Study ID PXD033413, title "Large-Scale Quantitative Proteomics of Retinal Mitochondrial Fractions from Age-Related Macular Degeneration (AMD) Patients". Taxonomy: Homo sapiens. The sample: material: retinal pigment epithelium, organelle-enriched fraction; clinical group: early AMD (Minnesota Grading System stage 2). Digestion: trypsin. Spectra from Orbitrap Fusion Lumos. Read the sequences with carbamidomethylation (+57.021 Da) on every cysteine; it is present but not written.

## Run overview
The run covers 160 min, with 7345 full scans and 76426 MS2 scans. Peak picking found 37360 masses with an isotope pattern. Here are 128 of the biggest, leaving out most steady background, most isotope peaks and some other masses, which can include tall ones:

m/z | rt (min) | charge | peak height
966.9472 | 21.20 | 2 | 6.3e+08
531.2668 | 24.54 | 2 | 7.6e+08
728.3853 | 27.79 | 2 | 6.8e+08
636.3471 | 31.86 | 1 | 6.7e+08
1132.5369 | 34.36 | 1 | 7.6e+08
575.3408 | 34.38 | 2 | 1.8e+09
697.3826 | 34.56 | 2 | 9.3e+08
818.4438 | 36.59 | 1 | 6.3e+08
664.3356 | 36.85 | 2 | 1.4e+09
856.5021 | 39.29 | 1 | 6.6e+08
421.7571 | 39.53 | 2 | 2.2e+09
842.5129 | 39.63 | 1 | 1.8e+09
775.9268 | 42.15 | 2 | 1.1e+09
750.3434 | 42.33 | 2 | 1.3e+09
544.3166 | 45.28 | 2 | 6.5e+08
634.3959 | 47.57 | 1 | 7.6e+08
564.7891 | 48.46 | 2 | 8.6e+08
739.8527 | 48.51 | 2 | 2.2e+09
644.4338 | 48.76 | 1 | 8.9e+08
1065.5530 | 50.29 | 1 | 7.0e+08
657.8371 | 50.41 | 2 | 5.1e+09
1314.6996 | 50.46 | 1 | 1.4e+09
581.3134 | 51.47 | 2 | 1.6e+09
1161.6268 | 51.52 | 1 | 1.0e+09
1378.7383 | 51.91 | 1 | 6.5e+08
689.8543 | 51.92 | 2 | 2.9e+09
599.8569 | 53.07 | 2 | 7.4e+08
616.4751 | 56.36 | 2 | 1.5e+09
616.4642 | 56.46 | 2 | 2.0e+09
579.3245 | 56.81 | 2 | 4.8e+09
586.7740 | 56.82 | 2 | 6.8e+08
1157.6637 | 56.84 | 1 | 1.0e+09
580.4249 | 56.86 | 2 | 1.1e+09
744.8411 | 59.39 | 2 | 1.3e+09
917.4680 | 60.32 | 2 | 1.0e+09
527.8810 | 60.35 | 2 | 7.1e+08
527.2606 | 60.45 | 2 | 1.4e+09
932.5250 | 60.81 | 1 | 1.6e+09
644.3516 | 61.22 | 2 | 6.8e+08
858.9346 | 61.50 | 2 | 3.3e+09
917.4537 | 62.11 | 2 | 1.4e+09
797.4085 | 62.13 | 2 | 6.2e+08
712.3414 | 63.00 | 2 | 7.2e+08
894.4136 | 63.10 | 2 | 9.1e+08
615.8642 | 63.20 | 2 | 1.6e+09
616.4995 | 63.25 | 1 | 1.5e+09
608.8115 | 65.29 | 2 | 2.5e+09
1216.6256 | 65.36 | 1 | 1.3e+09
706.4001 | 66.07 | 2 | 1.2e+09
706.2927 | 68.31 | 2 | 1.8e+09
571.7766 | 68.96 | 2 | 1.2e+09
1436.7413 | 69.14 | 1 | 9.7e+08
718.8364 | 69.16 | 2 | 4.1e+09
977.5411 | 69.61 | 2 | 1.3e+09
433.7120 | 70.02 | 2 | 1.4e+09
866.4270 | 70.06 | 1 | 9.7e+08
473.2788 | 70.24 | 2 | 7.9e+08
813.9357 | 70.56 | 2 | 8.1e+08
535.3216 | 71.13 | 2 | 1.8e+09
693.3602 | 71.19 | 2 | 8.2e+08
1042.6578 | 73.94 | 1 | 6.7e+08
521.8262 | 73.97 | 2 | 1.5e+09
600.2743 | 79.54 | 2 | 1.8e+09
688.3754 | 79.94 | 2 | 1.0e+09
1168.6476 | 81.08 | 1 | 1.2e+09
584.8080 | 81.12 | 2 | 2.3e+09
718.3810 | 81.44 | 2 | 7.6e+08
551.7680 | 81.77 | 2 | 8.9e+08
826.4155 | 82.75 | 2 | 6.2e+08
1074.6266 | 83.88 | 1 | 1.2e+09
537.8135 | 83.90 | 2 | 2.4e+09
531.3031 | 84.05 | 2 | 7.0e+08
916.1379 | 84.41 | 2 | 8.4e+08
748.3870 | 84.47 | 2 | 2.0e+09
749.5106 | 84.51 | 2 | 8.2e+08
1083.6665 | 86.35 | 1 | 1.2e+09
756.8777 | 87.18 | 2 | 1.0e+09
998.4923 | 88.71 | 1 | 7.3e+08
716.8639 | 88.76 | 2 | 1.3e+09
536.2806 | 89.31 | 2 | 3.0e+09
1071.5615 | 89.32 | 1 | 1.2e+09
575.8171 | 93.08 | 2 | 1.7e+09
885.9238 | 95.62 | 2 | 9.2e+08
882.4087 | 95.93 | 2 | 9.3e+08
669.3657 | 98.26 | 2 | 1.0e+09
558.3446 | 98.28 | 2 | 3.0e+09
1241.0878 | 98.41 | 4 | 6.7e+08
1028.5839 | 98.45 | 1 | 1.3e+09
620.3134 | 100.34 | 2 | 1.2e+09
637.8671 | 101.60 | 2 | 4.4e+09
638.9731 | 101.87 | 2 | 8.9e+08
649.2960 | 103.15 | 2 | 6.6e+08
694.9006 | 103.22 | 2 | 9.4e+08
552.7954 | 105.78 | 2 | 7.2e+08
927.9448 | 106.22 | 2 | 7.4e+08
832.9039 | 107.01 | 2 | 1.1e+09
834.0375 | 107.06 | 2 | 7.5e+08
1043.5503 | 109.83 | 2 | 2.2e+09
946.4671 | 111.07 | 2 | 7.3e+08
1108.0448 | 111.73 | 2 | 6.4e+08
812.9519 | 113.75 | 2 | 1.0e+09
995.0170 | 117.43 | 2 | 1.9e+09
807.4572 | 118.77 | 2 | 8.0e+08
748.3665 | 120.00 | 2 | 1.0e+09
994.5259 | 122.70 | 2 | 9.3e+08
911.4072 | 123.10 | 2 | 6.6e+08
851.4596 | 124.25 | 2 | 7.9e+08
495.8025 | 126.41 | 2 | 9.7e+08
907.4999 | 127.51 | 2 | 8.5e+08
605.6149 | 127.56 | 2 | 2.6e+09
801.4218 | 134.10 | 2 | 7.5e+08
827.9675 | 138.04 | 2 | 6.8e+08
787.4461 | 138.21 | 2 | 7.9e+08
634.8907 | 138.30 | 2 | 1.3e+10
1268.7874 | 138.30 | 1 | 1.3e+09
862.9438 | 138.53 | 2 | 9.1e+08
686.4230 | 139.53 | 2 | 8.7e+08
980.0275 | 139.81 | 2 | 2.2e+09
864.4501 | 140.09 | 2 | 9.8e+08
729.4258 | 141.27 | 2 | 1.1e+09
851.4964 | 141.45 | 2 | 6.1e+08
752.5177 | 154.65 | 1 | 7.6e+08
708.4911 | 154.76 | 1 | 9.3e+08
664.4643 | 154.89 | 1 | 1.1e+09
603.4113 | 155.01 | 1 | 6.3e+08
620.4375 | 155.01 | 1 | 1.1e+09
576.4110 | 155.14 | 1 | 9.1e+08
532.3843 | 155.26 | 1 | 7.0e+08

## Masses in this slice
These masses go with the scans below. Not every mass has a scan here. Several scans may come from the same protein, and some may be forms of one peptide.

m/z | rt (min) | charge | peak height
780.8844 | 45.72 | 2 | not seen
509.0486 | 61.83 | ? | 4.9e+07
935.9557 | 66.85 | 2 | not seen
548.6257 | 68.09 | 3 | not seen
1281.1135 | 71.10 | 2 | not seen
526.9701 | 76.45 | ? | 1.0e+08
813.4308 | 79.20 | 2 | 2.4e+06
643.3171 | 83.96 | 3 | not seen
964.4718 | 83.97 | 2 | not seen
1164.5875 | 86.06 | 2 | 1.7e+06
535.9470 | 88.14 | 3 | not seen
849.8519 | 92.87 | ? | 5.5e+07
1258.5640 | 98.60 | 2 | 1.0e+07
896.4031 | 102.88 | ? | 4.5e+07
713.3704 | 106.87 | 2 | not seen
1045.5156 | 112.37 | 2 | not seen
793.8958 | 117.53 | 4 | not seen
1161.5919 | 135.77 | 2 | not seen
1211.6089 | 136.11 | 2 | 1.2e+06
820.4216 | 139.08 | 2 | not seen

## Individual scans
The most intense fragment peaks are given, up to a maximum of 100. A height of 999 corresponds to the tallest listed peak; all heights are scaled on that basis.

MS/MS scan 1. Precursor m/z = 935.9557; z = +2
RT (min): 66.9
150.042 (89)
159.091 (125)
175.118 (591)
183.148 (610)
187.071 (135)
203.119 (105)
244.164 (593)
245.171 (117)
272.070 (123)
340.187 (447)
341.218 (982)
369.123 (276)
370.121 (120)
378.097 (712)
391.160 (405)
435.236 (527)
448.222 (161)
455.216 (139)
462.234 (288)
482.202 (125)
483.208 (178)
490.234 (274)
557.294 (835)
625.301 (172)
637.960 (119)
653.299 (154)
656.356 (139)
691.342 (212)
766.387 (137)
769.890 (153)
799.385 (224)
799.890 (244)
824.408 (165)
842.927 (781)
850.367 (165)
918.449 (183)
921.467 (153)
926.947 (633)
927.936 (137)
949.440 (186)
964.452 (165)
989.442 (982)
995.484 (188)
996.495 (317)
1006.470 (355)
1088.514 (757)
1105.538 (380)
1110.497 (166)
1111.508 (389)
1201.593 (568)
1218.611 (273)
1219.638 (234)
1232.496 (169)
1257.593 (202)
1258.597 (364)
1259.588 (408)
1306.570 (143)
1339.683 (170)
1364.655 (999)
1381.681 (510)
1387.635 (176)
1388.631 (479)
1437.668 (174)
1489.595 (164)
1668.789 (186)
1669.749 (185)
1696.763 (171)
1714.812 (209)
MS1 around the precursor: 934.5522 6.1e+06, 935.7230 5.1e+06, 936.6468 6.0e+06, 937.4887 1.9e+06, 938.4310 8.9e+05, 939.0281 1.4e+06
Putative peptide: GEFGVYLVSDGSS[Dehydrated]RPYR 0.40; GEFGVYLVSDGS[Dehydrated]SRPYR 0.40; GEFGVYLVSD[Dehydrated]GSSRPYR 0.10; other 0.10
Positional isomers that this scan does not fully resolve.
Source protein: NADH dehydrogenase [ubiquinone] iron-sulfur protein 2, mitochondrial (NDUFS2, O75306)
Marked peaks, assuming the first:
175.12 → y1
187.07 → b2
391.16 → b4
435.24 → y3
462.23 → a5
490.23 → b5
625.30 → a6
653.30 → b6
691.34 → y12 2+
766.39 → b7
842.93 → y15 2+
926.95 → prec-H2O 2+
989.44 → y9-NH3
1006.47 → y9
1088.51 → y10-NH3
1105.54 → y10
1201.59 → y11-NH3
1218.61 → y11
1364.66 → y12-NH3
1381.68 → y12
1668.79 → a16
1696.76 → b16

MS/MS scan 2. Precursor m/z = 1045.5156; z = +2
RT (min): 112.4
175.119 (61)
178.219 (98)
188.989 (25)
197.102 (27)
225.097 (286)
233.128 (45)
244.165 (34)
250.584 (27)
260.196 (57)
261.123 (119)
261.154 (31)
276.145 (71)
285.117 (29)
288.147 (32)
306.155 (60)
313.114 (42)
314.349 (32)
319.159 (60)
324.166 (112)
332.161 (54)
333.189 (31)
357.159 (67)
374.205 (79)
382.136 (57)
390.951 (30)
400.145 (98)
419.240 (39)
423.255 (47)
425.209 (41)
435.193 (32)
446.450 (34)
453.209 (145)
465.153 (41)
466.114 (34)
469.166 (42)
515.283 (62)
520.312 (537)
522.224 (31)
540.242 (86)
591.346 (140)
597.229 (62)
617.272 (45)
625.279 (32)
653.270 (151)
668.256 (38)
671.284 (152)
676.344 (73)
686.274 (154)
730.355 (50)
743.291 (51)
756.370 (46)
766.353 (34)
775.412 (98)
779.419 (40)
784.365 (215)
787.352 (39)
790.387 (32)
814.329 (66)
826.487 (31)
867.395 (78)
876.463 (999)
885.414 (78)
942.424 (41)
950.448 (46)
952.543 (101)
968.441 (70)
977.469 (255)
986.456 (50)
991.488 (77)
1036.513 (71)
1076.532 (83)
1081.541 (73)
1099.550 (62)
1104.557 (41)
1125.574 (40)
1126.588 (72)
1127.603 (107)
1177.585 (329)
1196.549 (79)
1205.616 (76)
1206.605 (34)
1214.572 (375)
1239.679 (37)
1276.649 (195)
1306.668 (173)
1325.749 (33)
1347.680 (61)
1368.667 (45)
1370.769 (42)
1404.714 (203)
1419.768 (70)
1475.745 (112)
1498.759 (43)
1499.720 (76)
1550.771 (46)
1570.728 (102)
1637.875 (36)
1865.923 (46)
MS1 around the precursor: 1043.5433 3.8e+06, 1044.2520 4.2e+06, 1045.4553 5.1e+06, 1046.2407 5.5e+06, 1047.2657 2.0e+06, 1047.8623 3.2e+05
Putative peptide: HSVESMITTLDPGMAPYIK 0.99
Source protein: Protein PRRC1 (PRRC1, Q96M27)
Marked peaks:
197.10 → a2
225.10 → b2
233.13 → int(PY-CO)
260.20 → y2
261.12 → int(PY)
306.16 → b3-H2O
324.17 → b3
332.16 → int(SMI)
357.16 → int(PGMA)
374.21 → int(PYI)
423.26 → y3
435.19 → b4-H2O
453.21 → b4
520.31 → y4
522.22 → b5-H2O
540.24 → b5
591.35 → y5
617.27 → int(PGMAPY)
653.27 → b6-H2O
671.28 → b6
756.37 → a7
766.35 → b7-H2O
779.42 → y7
784.37 → b7
867.40 → b8-H2O
876.46 → y8
885.41 → b8
968.44 → b9-H2O
986.46 → b9
991.49 → y9
1036.51 → prec-H2O 2+
1081.54 → b10-H2O
1099.55 → b10
1104.56 → y10
1196.55 → b11-H2O
1205.62 → y11
1214.57 → b11
1306.67 → y12
1368.67 → b13
1419.77 → y13
1550.77 → y14
1570.73 → b15
1865.92 → y17

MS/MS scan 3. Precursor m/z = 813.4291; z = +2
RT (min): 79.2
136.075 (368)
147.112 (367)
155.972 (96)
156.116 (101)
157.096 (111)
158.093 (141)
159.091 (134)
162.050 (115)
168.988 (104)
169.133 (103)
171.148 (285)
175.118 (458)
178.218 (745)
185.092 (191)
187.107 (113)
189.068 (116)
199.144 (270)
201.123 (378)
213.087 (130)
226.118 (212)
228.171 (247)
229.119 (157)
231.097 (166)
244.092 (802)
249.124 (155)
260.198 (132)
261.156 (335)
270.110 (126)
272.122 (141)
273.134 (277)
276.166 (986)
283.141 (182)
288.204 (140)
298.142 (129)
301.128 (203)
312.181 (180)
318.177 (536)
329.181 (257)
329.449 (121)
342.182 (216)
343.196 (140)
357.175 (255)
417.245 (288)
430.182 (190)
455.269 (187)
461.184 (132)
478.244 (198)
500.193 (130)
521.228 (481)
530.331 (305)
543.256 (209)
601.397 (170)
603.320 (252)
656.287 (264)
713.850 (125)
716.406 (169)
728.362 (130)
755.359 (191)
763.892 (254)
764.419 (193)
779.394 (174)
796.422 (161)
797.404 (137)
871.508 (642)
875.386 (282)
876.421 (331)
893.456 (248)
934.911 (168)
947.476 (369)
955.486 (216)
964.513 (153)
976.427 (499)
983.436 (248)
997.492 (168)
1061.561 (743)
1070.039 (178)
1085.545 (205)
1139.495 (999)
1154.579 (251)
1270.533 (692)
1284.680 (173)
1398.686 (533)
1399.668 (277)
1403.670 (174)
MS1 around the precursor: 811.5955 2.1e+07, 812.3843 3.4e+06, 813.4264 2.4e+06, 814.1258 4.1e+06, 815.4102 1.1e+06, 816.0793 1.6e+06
Putative peptide: VKDTD[Dehydrated]DVPMILVGNK 0.35; VKDTDD[Dehydrated]VPMILVGNK 0.35; VKDT[Dehydrated]DDVPMILVGNK 0.10; other 0.20
Positional isomers that this scan does not fully resolve.
Source protein: Ras-related protein Rap-1b (RAP1B, P61224) (or a close relative)
Marked peaks, assuming the first:
147.11 → y1
228.17 → b2
261.16 → y2
318.18 → y3
343.20 → b3
417.25 → y4
530.33 → y5
656.29 → b6
755.36 → b7
763.89 → y14 2+
871.51 → y8
983.44 → b9
1398.69 → y13

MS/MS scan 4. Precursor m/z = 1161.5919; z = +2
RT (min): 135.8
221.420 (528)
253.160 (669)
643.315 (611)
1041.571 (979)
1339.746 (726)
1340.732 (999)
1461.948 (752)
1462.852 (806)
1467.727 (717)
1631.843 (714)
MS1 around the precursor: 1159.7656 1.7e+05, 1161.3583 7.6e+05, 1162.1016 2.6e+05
Putative peptide: NLSFDIYEGQITALLGHSGTGK selected as M+1 0.60; other 0.40
Source protein: Cholesterol transporter ABCA5 (ABCA5, Q8WWZ7), if the peptide is right
Marked peaks:
643.32 → y7
1041.57 → y11
1339.75 → y14
1631.84 → y16

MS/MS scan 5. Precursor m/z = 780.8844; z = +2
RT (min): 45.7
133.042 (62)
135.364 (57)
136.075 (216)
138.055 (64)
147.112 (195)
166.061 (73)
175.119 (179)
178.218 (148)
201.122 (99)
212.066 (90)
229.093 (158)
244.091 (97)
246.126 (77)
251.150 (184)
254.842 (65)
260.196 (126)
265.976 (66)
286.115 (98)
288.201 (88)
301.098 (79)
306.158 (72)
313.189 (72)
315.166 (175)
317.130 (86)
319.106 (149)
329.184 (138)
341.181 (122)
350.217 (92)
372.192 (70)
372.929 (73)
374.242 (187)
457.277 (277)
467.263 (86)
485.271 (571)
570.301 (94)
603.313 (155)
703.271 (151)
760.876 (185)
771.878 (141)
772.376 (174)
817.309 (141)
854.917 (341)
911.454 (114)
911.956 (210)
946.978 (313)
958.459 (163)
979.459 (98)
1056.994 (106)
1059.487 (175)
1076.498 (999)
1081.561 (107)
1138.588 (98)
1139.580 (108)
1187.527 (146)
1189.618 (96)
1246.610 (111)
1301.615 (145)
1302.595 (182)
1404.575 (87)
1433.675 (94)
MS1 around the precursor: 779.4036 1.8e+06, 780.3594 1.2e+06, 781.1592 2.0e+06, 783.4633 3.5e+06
Putative peptide: KGEGLPNFDNN[Deamidated]NIK 0.95
Source protein: DnaJ homolog subfamily B member 11 (DNAJB11, Q9UBS4)
Marked peaks:
147.11 → y1
244.09 → int(GEG)
260.20 → y2
315.17 → b3
372.19 → b4
374.24 → y3
457.28 → a5
467.26 → b5-H2O
485.27 → b5
603.31 → y5
703.27 → int(PNFDNN[Deamidated])
771.88 → prec-H2O 2+
772.38 → prec-NH3 2+
958.46 → b9
979.46 → y8
1059.49 → y9-NH3
1076.50 → y9
1187.53 → b11
1246.61 → y11

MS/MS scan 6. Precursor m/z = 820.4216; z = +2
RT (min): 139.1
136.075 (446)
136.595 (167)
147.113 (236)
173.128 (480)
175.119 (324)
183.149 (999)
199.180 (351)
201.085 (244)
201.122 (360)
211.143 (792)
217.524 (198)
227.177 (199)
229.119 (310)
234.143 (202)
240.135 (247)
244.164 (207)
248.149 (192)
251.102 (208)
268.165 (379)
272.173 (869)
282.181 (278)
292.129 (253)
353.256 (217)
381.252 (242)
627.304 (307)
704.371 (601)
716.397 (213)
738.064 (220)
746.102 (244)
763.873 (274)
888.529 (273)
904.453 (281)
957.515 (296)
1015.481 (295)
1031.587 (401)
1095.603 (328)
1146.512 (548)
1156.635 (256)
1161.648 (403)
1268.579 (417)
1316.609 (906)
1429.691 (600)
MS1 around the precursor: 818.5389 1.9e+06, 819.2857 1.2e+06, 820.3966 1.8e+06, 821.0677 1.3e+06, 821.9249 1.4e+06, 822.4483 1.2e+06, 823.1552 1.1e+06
Putative peptide: LPLGLMDDIYQFSK 0.99
Source protein: NADH dehydrogenase [ubiquinone] iron-sulfur protein 2, mitochondrial (NDUFS2, O75306)
Marked peaks:
136.08 → immonium Y
147.11 → y1
183.15 → a2
211.14 → b2
234.14 → y2
268.17 → int(PLG)
353.26 → a4
381.25 → b4
763.87 → y13 2+
1015.48 → y8
1146.51 → y9
1316.61 → y11
1429.69 → y12

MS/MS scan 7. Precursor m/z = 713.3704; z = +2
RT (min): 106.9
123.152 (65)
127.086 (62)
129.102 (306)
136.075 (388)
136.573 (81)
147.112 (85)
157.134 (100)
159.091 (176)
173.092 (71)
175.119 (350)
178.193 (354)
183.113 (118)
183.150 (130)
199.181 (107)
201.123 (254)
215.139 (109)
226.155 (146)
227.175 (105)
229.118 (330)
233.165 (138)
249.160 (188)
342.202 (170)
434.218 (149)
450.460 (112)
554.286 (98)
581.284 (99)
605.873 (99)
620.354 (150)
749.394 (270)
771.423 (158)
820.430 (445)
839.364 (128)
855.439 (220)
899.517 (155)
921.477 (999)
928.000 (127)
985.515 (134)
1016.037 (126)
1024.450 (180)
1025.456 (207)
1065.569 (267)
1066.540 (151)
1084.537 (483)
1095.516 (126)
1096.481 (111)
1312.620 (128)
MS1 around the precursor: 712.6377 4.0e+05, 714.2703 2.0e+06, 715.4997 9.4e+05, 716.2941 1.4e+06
Putative peptide: LDLYTAEQAFVR 0.99
Source protein: WD repeat-containing protein 35 (WDR35, Q9P2L0)
Marked peaks:
136.08 → immonium Y
173.09 → int(TA)
175.12 → y1
201.12 → a2
229.12 → b2
342.20 → b3
620.35 → y5
749.39 → y6
820.43 → y7
921.48 → y8
1066.54 → y9-H2O
1084.54 → y9

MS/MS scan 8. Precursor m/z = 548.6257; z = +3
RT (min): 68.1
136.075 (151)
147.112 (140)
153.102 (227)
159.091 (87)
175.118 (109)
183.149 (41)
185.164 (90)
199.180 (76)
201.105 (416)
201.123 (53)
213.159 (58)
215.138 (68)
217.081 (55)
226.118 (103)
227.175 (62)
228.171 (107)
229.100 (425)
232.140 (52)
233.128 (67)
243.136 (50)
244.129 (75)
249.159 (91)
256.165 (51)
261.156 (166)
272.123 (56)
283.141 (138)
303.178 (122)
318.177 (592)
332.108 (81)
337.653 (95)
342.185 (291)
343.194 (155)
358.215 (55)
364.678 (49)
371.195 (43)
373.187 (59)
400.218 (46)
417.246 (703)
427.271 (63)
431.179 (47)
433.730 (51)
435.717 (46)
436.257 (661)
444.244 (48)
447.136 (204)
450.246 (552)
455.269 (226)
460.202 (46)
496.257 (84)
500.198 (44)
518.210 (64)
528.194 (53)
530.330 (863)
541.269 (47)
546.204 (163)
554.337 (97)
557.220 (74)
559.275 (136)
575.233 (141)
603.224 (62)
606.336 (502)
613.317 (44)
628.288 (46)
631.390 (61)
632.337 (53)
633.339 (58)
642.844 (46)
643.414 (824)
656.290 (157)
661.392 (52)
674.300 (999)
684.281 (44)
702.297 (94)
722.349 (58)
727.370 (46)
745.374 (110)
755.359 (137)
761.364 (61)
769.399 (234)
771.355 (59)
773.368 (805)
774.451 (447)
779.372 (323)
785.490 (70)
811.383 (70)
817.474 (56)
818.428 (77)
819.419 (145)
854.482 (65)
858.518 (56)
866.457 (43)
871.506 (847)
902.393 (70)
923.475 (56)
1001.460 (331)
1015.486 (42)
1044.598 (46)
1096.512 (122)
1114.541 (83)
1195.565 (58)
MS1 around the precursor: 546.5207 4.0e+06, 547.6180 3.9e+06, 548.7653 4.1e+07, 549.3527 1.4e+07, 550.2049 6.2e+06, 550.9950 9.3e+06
Putative peptide: VKDTDDVPMILVGNK 0.99
Source protein: Ras-related protein Rap-1b (RAP1B, P61224) (or a close relative)
Marked peaks:
147.11 → y1
185.16 → int(LV-CO)
199.18 → int(IL-CO)
201.11 → int(PM-CO)
213.16 → int(LV)
217.08 → int(DT)
227.18 → int(IL)
228.17 → b2
229.10 → int(PM)
244.13 → y2-NH3
261.16 → y2
318.18 → y3
332.11 → int(DTD)
337.65 → b6 2+
342.19 → int(PMI)
343.19 → b3
358.22 → int(MIL)
400.22 → y4-NH3
417.25 → y4
431.18 → int(TDDV)
435.72 → b8 2+
436.26 → y8 2+
444.24 → b4
447.14 → int(DTDD)
455.27 → int(PMIL)
460.20 → int(KDTD)
530.33 → y5
554.34 → int(PMILV)
559.28 → b5
643.41 → y6
656.29 → b6-H2O
674.30 → b6
745.37 → a7
755.36 → b7-H2O
773.37 → b7
774.45 → y7
854.48 → y8-NH3
871.51 → y8
1001.46 → b9
1114.54 → b10
Probable second peptide in the scan: KFYGPEGPYGVFAGR, 3+, precursor 548.94. Ions: y1 175.12, y2 232.14, y3 303.18, y4 450.25, b4 496.26, y6 606.34, b6 722.35, y7 769.40, b7 779.37, y8 866.46, y9 923.48, b10 1096.51

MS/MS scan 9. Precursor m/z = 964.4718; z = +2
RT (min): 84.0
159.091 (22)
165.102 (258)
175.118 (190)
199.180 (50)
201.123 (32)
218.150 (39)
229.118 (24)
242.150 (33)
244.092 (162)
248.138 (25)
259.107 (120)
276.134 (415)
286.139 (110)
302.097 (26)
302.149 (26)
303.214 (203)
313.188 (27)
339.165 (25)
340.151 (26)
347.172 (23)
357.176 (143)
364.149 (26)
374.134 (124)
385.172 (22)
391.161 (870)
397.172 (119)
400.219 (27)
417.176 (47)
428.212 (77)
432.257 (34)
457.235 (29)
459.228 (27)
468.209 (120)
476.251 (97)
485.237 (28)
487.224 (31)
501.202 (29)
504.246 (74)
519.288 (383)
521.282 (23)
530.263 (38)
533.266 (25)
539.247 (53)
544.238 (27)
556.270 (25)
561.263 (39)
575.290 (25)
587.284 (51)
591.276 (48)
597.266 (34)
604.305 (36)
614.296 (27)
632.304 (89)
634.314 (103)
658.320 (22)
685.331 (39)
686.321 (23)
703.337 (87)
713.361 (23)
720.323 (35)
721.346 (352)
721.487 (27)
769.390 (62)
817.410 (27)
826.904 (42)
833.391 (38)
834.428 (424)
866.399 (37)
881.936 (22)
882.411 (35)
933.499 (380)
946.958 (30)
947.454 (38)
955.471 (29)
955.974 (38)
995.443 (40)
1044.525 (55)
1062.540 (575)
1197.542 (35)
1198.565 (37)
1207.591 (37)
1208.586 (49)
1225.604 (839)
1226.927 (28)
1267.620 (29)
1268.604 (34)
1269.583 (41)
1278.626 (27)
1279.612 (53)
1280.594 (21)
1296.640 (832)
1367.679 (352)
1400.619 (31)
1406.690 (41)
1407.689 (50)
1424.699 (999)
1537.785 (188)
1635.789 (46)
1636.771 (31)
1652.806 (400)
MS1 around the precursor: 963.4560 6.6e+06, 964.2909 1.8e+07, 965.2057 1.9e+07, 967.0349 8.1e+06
Putative peptide: FQDLGAAYEVLSDSEKR 0.99
Source protein: DnaJ homolog subfamily B member 11 (DNAJB11, Q9UBS4)
Marked peaks:
175.12 → y1
201.12 → int(LS)
229.12 → int(DL)
242.15 → int(LGA)
244.09 → int(QD)
248.14 → a2
259.11 → b2-NH3
276.13 → b2
286.14 → int(DLG)
303.21 → y2
313.19 → int(LGAA)
357.18 → int(QDL)
364.15 → int(AYE)
374.13 → b3-NH3
391.16 → b3
432.26 → y3
476.25 → a4
504.25 → b4
519.29 → y4
544.24 → b5-NH3
561.26 → b5
604.31 → y10-H2O 2+
614.30 → b6-H2O
632.30 → b6
634.31 → y5
685.33 → b7-H2O
686.32 → b7-NH3
703.34 → b7
721.35 → y6
769.39 → y14 2+
817.41 → y7-NH3
826.90 → y15 2+
834.43 → y7
866.40 → b8
881.94 → y16-H2O 2+
933.50 → y8
955.47 → prec-H2O 2+
955.97 → prec-H2O 2+ M+1
995.44 → b9
1044.53 → y9-H2O
1062.54 → y9
1207.59 → b11
1208.59 → y10-NH3
1225.60 → y10
1278.63 → y11-H2O
1279.61 → y11-NH3
1296.64 → y11
1367.68 → y12
1406.69 → y13-H2O
1407.69 → y13-H2O M+1
1424.70 → y13
1537.79 → y14
1635.79 → y15-NH3
1652.81 → y15

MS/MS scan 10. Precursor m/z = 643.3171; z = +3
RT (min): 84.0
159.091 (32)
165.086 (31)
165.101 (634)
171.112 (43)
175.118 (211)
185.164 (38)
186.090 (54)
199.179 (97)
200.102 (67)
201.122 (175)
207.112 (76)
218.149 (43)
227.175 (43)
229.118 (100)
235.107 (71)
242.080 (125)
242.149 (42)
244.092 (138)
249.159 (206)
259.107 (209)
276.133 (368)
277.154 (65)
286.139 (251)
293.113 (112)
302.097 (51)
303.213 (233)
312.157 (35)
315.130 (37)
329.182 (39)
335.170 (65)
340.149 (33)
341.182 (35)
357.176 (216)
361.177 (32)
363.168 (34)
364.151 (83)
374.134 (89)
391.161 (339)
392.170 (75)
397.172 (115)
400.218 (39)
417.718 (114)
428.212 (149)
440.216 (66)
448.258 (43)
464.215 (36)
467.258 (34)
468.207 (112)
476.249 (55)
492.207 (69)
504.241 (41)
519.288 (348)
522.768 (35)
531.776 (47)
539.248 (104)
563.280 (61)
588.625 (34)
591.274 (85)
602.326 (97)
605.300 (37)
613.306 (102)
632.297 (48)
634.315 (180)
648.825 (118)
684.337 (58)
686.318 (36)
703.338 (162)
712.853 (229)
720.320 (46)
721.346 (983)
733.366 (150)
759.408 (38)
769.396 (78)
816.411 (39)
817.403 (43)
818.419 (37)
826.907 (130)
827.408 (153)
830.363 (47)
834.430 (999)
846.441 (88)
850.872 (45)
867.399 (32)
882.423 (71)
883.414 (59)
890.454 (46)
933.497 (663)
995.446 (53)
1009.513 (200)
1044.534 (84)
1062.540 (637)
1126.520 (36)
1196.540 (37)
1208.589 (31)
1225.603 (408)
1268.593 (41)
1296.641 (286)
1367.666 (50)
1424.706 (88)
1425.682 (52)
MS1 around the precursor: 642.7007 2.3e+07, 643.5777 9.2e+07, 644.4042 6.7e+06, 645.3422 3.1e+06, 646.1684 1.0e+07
Same neutral mass as scan 9, at another charge and at about the same time. The peaks in common include scan 9's y8, y9, y10, y11, y12, y13, y14 2+ and y15 2+.
Putative peptide: FQDLGAAYEVLSDSEKR 0.99
Source protein: DnaJ homolog subfamily B member 11 (DNAJB11, Q9UBS4)
Marked peaks:
171.11 → int(LG)
175.12 → y1
200.10 → int(GAA)
201.12 → int(LS)
207.11 → int(AY-CO)
229.12 → int(DL)
235.11 → int(AY)
242.15 → int(LGA)
244.09 → int(QD)
259.11 → b2-NH3
276.13 → b2
286.14 → int(DLG)
293.11 → int(YE)
303.21 → y2
357.18 → int(QDL)
361.18 → y6 2+
363.17 → a3
364.15 → int(AYE)
374.13 → b3-NH3
391.16 → b3
417.72 → y7 2+
467.26 → y8 2+
476.25 → a4
504.24 → b4
519.29 → y4
522.77 → y9-H2O 2+
531.78 → y9 2+
613.31 → y10 2+
632.30 → b6
634.32 → y5
648.83 → y11 2+
684.34 → y12 2+
686.32 → b7-NH3
703.34 → b7
712.85 → y13 2+
721.35 → y6
769.40 → y14 2+
817.40 → y7-NH3
826.91 → y15 2+
827.41 → y15 2+ M+1
834.43 → y7
882.42 → y16-NH3 2+
933.50 → y8
995.45 → b9
1044.53 → y9-H2O
1062.54 → y9
1225.60 → y10
1296.64 → y11
1367.67 → y12
1424.71 → y13
Probable second peptide in the scan: YIYIMGIQER, 2+, precursor 643.33. Ions: b2 277.15, b3 440.22, y5 602.33, y6 733.37, y8 1009.51

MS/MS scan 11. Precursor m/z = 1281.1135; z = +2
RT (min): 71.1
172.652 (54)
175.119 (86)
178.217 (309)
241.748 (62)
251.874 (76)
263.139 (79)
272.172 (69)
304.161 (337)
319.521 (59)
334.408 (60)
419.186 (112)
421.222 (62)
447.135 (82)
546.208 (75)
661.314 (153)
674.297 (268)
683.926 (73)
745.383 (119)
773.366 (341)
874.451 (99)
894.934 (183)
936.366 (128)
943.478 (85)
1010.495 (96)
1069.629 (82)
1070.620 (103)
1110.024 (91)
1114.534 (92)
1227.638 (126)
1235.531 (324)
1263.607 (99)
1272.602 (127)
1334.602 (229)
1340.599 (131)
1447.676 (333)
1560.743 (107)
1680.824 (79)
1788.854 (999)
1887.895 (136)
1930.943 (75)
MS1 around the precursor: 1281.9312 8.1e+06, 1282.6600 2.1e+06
Against scan 8, this peptide measures about 917.36 Da heavier. Recurring here: that scan's b6, b7 and b10. Shifted by that mass: scan 8's y3 to 1235.53 (y10 here), y4 to 1334.60 (y11 here), y5 to 1447.68 (y12 here), y6 to 1560.74 (y13 here), y8 to 1788.85 (y15 here).
Putative peptide: VKDTDDVPMILVGNKCDLEDER 0.99
Source protein: Ras-related protein Rap-1b (RAP1B, P61224) (or a close relative)
Marked peaks:
175.12 → y1
304.16 → y2
419.19 → y3
447.14 → int(DTDD)
661.31 → y5
674.30 → b6
773.37 → b7
894.93 → y15 2+
936.37 → y7
1110.02 → y19 2+
1114.53 → b10
1227.64 → b11
1235.53 → y10
1272.60 → prec-NH3 2+
1334.60 → y11
1447.68 → y12
1560.74 → y13
1788.85 → y15
1887.90 → y16

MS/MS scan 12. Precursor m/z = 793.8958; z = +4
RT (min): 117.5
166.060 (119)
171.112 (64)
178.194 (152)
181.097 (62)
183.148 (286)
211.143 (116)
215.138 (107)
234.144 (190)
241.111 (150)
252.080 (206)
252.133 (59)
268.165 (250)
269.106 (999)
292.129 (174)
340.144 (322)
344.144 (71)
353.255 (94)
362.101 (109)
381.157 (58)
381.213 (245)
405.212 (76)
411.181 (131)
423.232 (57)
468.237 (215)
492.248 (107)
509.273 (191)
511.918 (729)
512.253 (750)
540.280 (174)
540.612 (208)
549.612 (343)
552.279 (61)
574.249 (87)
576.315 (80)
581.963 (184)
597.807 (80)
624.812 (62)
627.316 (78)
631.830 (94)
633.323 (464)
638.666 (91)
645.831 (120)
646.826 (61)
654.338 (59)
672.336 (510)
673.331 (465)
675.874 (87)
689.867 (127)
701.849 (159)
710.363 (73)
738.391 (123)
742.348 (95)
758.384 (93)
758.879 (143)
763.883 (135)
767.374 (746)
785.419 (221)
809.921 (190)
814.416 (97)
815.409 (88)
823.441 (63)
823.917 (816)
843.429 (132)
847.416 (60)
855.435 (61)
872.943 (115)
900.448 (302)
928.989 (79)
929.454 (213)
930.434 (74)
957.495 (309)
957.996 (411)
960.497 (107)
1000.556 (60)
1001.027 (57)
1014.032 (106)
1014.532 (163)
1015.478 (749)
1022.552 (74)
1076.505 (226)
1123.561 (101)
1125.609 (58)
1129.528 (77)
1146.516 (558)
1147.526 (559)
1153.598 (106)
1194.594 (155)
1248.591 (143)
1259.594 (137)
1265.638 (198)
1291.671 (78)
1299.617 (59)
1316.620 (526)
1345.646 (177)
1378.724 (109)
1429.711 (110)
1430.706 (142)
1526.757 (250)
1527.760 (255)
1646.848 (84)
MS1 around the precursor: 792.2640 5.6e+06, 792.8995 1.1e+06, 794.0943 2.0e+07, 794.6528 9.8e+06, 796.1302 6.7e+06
Against scan 6, this peptide measures about 1532.73 Da heavier. Shared peaks include that scan's y2, y8, y9, y11, y12 and y13 2+.
Putative peptide: MHAAYIRPGGVHQDLPLGLMDDIYQFSK 0.99
Source protein: NADH dehydrogenase [ubiquinone] iron-sulfur protein 2, mitochondrial (NDUFS2, O75306)
Marked peaks:
171.11 → int(LG)
183.15 → int(LP-CO)
211.14 → int(LP)
234.14 → y2
241.11 → a2
268.17 → int(PLG)
269.11 → b2
292.13 → int(YQ)
340.14 → b3
344.14 → int(DDI)
362.10 → int(MDD)
381.21 → y3
405.21 → int(IYQ)
411.18 → b4
492.25 → y4-NH3
509.27 → y4
511.92 → b14 3+
512.25 → b14 3+ M+1
549.61 → b15 3+
552.28 → int(IYQF)
574.25 → b5
581.96 → b16 3+
627.32 → int(PLGLMD)
638.67 → b18 3+
645.83 → b12 2+
672.34 → y5
758.38 → b21 3+
763.88 → y13 2+
767.37 → b14 2+
785.42 → y6
815.41 → b15-NH3 2+
823.92 → b15 2+
843.43 → b7
900.45 → y7
928.99 → b17 2+
957.50 → b18 2+
958.00 → b18 2+ M+1
1014.03 → b19 2+
1014.53 → b19 2+ M+1
1015.48 → y8
1146.52 → y9
1147.53 → y9 M+1
1153.60 → b11
1194.59 → b22 2+
1259.59 → y10
1291.67 → y23-NH3 2+
1316.62 → y11
1429.71 → y12
1430.71 → y12 M+1
1526.76 → y13
1527.76 → y13 M+1

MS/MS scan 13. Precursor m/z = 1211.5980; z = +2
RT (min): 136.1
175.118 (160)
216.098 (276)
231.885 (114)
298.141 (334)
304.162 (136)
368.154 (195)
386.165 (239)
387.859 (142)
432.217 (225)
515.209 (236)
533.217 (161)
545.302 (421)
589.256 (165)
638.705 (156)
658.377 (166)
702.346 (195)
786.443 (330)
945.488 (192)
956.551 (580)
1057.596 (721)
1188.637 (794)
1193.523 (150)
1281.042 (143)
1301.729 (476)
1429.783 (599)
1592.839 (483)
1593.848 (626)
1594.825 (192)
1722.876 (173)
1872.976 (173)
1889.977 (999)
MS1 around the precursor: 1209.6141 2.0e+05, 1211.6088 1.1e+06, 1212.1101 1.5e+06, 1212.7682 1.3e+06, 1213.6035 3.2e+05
Putative peptide: NTSTEPAEYQLMTGLQILQER 0.99
Source protein: Translation initiation factor IF-3, mitochondrial (MTIF3, Q9H2K0)
Marked peaks:
175.12 → y1
216.10 → b2
298.14 → int(EPA)
304.16 → y2
386.17 → b4-H2O
432.22 → y3
515.21 → b5-H2O
533.22 → b5
545.30 → y4
589.26 → int(PAEYQ)
658.38 → y5
702.35 → int(PAEYQL)
786.44 → y6
945.49 → y16 2+
956.55 → y8
1057.60 → y9
1188.64 → y10
1301.73 → y11
1429.78 → y12
1592.84 → y13
1593.85 → y13 M+1
1889.98 → y16

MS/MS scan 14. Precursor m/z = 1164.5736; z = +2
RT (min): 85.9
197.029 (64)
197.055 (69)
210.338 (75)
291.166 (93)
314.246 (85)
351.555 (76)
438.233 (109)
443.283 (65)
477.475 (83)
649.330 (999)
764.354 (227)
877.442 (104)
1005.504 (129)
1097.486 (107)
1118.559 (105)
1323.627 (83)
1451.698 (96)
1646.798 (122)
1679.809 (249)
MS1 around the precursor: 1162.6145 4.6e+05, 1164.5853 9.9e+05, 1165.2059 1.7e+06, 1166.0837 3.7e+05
Putative peptide: NQKDDVAQTD[Dehydrated]LLQIDPNFGSK 0.10; NQKD[Dehydrated]DVAQTDLLQIDPNFGSK 0.10; NQKDD[Dehydrated]VAQTDLLQIDPNFGSK 0.10; other 0.70
Positional isomers that this scan does not fully resolve.
Source protein: Amino acid transporter heavy chain SLC3A2 (SLC3A2, P08195), if the peptide is right
Marked peaks, assuming the first:
291.17 → y3
438.23 → y4
649.33 → y6
764.35 → y7
877.44 → y8
1005.50 → y9
1097.49 → b10
1451.70 → b13
1679.81 → b15

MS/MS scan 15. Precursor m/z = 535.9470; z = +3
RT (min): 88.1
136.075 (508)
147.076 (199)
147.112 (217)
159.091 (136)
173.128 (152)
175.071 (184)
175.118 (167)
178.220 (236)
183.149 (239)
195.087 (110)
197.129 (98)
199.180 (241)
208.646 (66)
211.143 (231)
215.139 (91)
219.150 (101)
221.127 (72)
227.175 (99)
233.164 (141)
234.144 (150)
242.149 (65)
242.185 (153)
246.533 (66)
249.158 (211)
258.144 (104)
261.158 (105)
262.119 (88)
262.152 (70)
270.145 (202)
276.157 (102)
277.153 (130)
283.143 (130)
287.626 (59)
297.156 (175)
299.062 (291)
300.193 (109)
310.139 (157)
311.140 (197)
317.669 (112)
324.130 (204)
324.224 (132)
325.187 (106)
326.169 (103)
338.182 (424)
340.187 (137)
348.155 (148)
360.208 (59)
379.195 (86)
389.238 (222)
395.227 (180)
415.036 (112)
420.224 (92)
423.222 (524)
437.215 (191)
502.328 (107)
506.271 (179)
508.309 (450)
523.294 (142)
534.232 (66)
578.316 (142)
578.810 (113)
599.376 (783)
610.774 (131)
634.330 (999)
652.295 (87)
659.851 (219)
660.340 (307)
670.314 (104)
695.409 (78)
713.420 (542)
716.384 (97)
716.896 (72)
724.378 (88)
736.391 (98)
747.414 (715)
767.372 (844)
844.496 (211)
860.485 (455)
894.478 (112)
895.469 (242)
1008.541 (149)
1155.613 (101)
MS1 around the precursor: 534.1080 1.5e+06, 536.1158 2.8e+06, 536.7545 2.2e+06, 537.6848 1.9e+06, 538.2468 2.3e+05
Putative peptide: SSLYFLKPSYWSK 0.99
Source protein: Cholesterol transporter ABCA5 (ABCA5, Q8WWZ7)
Marked peaks:
136.08 → immonium Y
147.08 → a2
147.11 → y1
159.09 → immonium W
175.07 → b2
234.14 → y2
270.15 → b3-H2O
283.14 → y4-H2O 2+
348.16 → int(PSY)
420.22 → y3
534.23 → int(PSYW)
578.32 → y9 2+
659.85 → y10 2+
670.31 → y5
716.38 → y11 2+
767.37 → y6
895.47 → y7
1008.54 → y8
1155.61 → y9
Probable second peptide in the scan: SLHPAQIFNPLLEK, 3+, precursor 536.30. Ions: y2 276.16, b3 338.18, y3 389.24, b5 506.27, y5 599.38, b6 634.33, y6 713.42, b7 747.41, y7 860.49, b8 894.48

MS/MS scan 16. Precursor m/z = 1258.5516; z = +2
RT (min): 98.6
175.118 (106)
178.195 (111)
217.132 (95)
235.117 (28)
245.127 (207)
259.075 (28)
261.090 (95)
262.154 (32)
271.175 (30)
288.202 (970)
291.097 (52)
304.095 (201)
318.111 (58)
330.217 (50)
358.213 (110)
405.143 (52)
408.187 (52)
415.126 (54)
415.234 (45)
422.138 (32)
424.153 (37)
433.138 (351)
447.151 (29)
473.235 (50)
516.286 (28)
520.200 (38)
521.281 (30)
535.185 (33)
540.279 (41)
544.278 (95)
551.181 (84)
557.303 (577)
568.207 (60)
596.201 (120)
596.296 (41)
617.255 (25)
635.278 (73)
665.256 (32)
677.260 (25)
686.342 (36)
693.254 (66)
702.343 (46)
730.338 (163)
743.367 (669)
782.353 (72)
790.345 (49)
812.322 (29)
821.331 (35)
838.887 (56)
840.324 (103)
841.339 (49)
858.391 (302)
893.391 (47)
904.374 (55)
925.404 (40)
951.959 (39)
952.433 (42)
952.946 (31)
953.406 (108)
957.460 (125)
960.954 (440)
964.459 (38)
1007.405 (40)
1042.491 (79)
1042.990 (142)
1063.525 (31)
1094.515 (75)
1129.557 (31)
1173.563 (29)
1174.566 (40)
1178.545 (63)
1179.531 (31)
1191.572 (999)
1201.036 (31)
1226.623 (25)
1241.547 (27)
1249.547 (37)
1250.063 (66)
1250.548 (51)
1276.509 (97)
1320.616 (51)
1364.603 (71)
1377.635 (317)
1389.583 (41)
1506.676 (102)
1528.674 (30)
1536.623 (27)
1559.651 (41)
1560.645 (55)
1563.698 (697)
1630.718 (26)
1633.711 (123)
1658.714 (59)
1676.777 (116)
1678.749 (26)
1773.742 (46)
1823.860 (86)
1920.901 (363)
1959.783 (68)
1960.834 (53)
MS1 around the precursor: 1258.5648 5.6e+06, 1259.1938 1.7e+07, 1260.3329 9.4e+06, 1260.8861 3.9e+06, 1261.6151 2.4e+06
Putative peptide: DGMEYPFIGEGEPHVDGEPGDLR 0.99
Source protein: DnaJ homolog subfamily B member 11 (DNAJB11, Q9UBS4)
Marked peaks:
175.12 → y1
217.13 → int(PF-CO)
235.12 → int(PH)
245.13 → int(PF)
261.09 → int(ME)
271.18 → y2-NH3
288.20 → y2
304.10 → b3
318.11 → int(GME)
358.21 → int(PFI)
405.14 → a4
408.19 → int(YPF)
415.13 → b4-H2O
415.23 → int(PFIG)
424.15 → int(MEY)
433.14 → b4
540.28 → y5-NH3
544.28 → int(PFIGE)
557.30 → y5
568.21 → a5
596.20 → b5
596.30 → y11 2+
635.28 → int(PHVDGE)
665.26 → a6
686.34 → y6
693.25 → b6
743.37 → y7
782.35 → y15 2+
812.32 → a7
838.89 → y16 2+
840.32 → b7
858.39 → y8
925.40 → a8
951.96 → y18-H2O 2+
952.43 → y18-NH3 2+
953.41 → b8
957.46 → y9
960.95 → y18 2+
1042.49 → y19 2+
1042.99 → y19 2+ M+1
1094.52 → y10
1173.56 → y11-H2O
1174.57 → y11-H2O M+1
1191.57 → y11
1201.04 → y22 2+
1249.55 → prec-H2O 2+
1320.62 → y12
1377.64 → y13
1506.68 → y14
1559.65 → b14
1560.65 → b14 M+1
1563.70 → y15
1630.72 → a15
1658.71 → b15
1676.78 → y16
1773.74 → b16
1823.86 → y17
1920.90 → y18
1959.78 → b18

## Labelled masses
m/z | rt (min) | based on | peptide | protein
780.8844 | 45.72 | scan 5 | KGEGLPNFDNN[Deamidated]NIK | DNAJB11
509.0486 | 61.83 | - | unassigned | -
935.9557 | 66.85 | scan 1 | GEFGVYLVSDGSS[Dehydrated]RPYR (site uncertain) | NDUFS2
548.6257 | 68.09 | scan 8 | VKDTDDVPMILVGNK | RAP1B (or a close relative)
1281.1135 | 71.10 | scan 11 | VKDTDDVPMILVGNKCDLEDER | RAP1B (or a close relative)
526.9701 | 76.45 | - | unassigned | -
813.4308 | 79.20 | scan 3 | VKDTD[Dehydrated]DVPMILVGNK (site uncertain) | RAP1B (or a close relative)
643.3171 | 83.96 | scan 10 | FQDLGAAYEVLSDSEKR | DNAJB11
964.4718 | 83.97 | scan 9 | FQDLGAAYEVLSDSEKR | DNAJB11
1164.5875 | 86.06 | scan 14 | NQKDDVAQTD[Dehydrated]LLQIDPNFGSK (only a guess) | SLC3A2, if the peptide is right
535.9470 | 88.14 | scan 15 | SSLYFLKPSYWSK | ABCA5
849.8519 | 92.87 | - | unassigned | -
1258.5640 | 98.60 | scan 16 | DGMEYPFIGEGEPHVDGEPGDLR | DNAJB11
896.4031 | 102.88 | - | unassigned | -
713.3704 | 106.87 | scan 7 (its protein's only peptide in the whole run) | LDLYTAEQAFVR | WDR35 (rests on one peptide)
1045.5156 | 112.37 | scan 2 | HSVESMITTLDPGMAPYIK | PRRC1
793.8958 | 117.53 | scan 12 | MHAAYIRPGGVHQDLPLGLMDDIYQFSK | NDUFS2
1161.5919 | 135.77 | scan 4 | NLSFDIYEGQITALLGHSGTGK selected as M+1 (uncertain) | ABCA5, if the peptide is right
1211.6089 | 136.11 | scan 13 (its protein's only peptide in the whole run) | NTSTEPAEYQLMTGLQILQER | MTIF3 (rests on one peptide)
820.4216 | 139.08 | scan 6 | LPLGLMDDIYQFSK | NDUFS2

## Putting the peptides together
- Scans 1, 6 and 12: 3 peptides of NADH dehydrogenase [ubiquinone] iron-sulfur protein 2, mitochondrial (NDUFS2, O75306). These scans cover residues 222-249 and 405-421 of its 463 residues.
- Scans 3, 8 and 11: 2 peptides of Ras-related protein Rap-1b (RAP1B, P61224). These scans cover residues 103-124 of its 184 residues. Each could also come from a close relative.
- Scans 5, 9, 10 and 16: 3 peptides of DnaJ homolog subfamily B member 11 (DNAJB11, Q9UBS4). These scans cover residues 67-83, 218-240 and 302-315 of its 358 residues.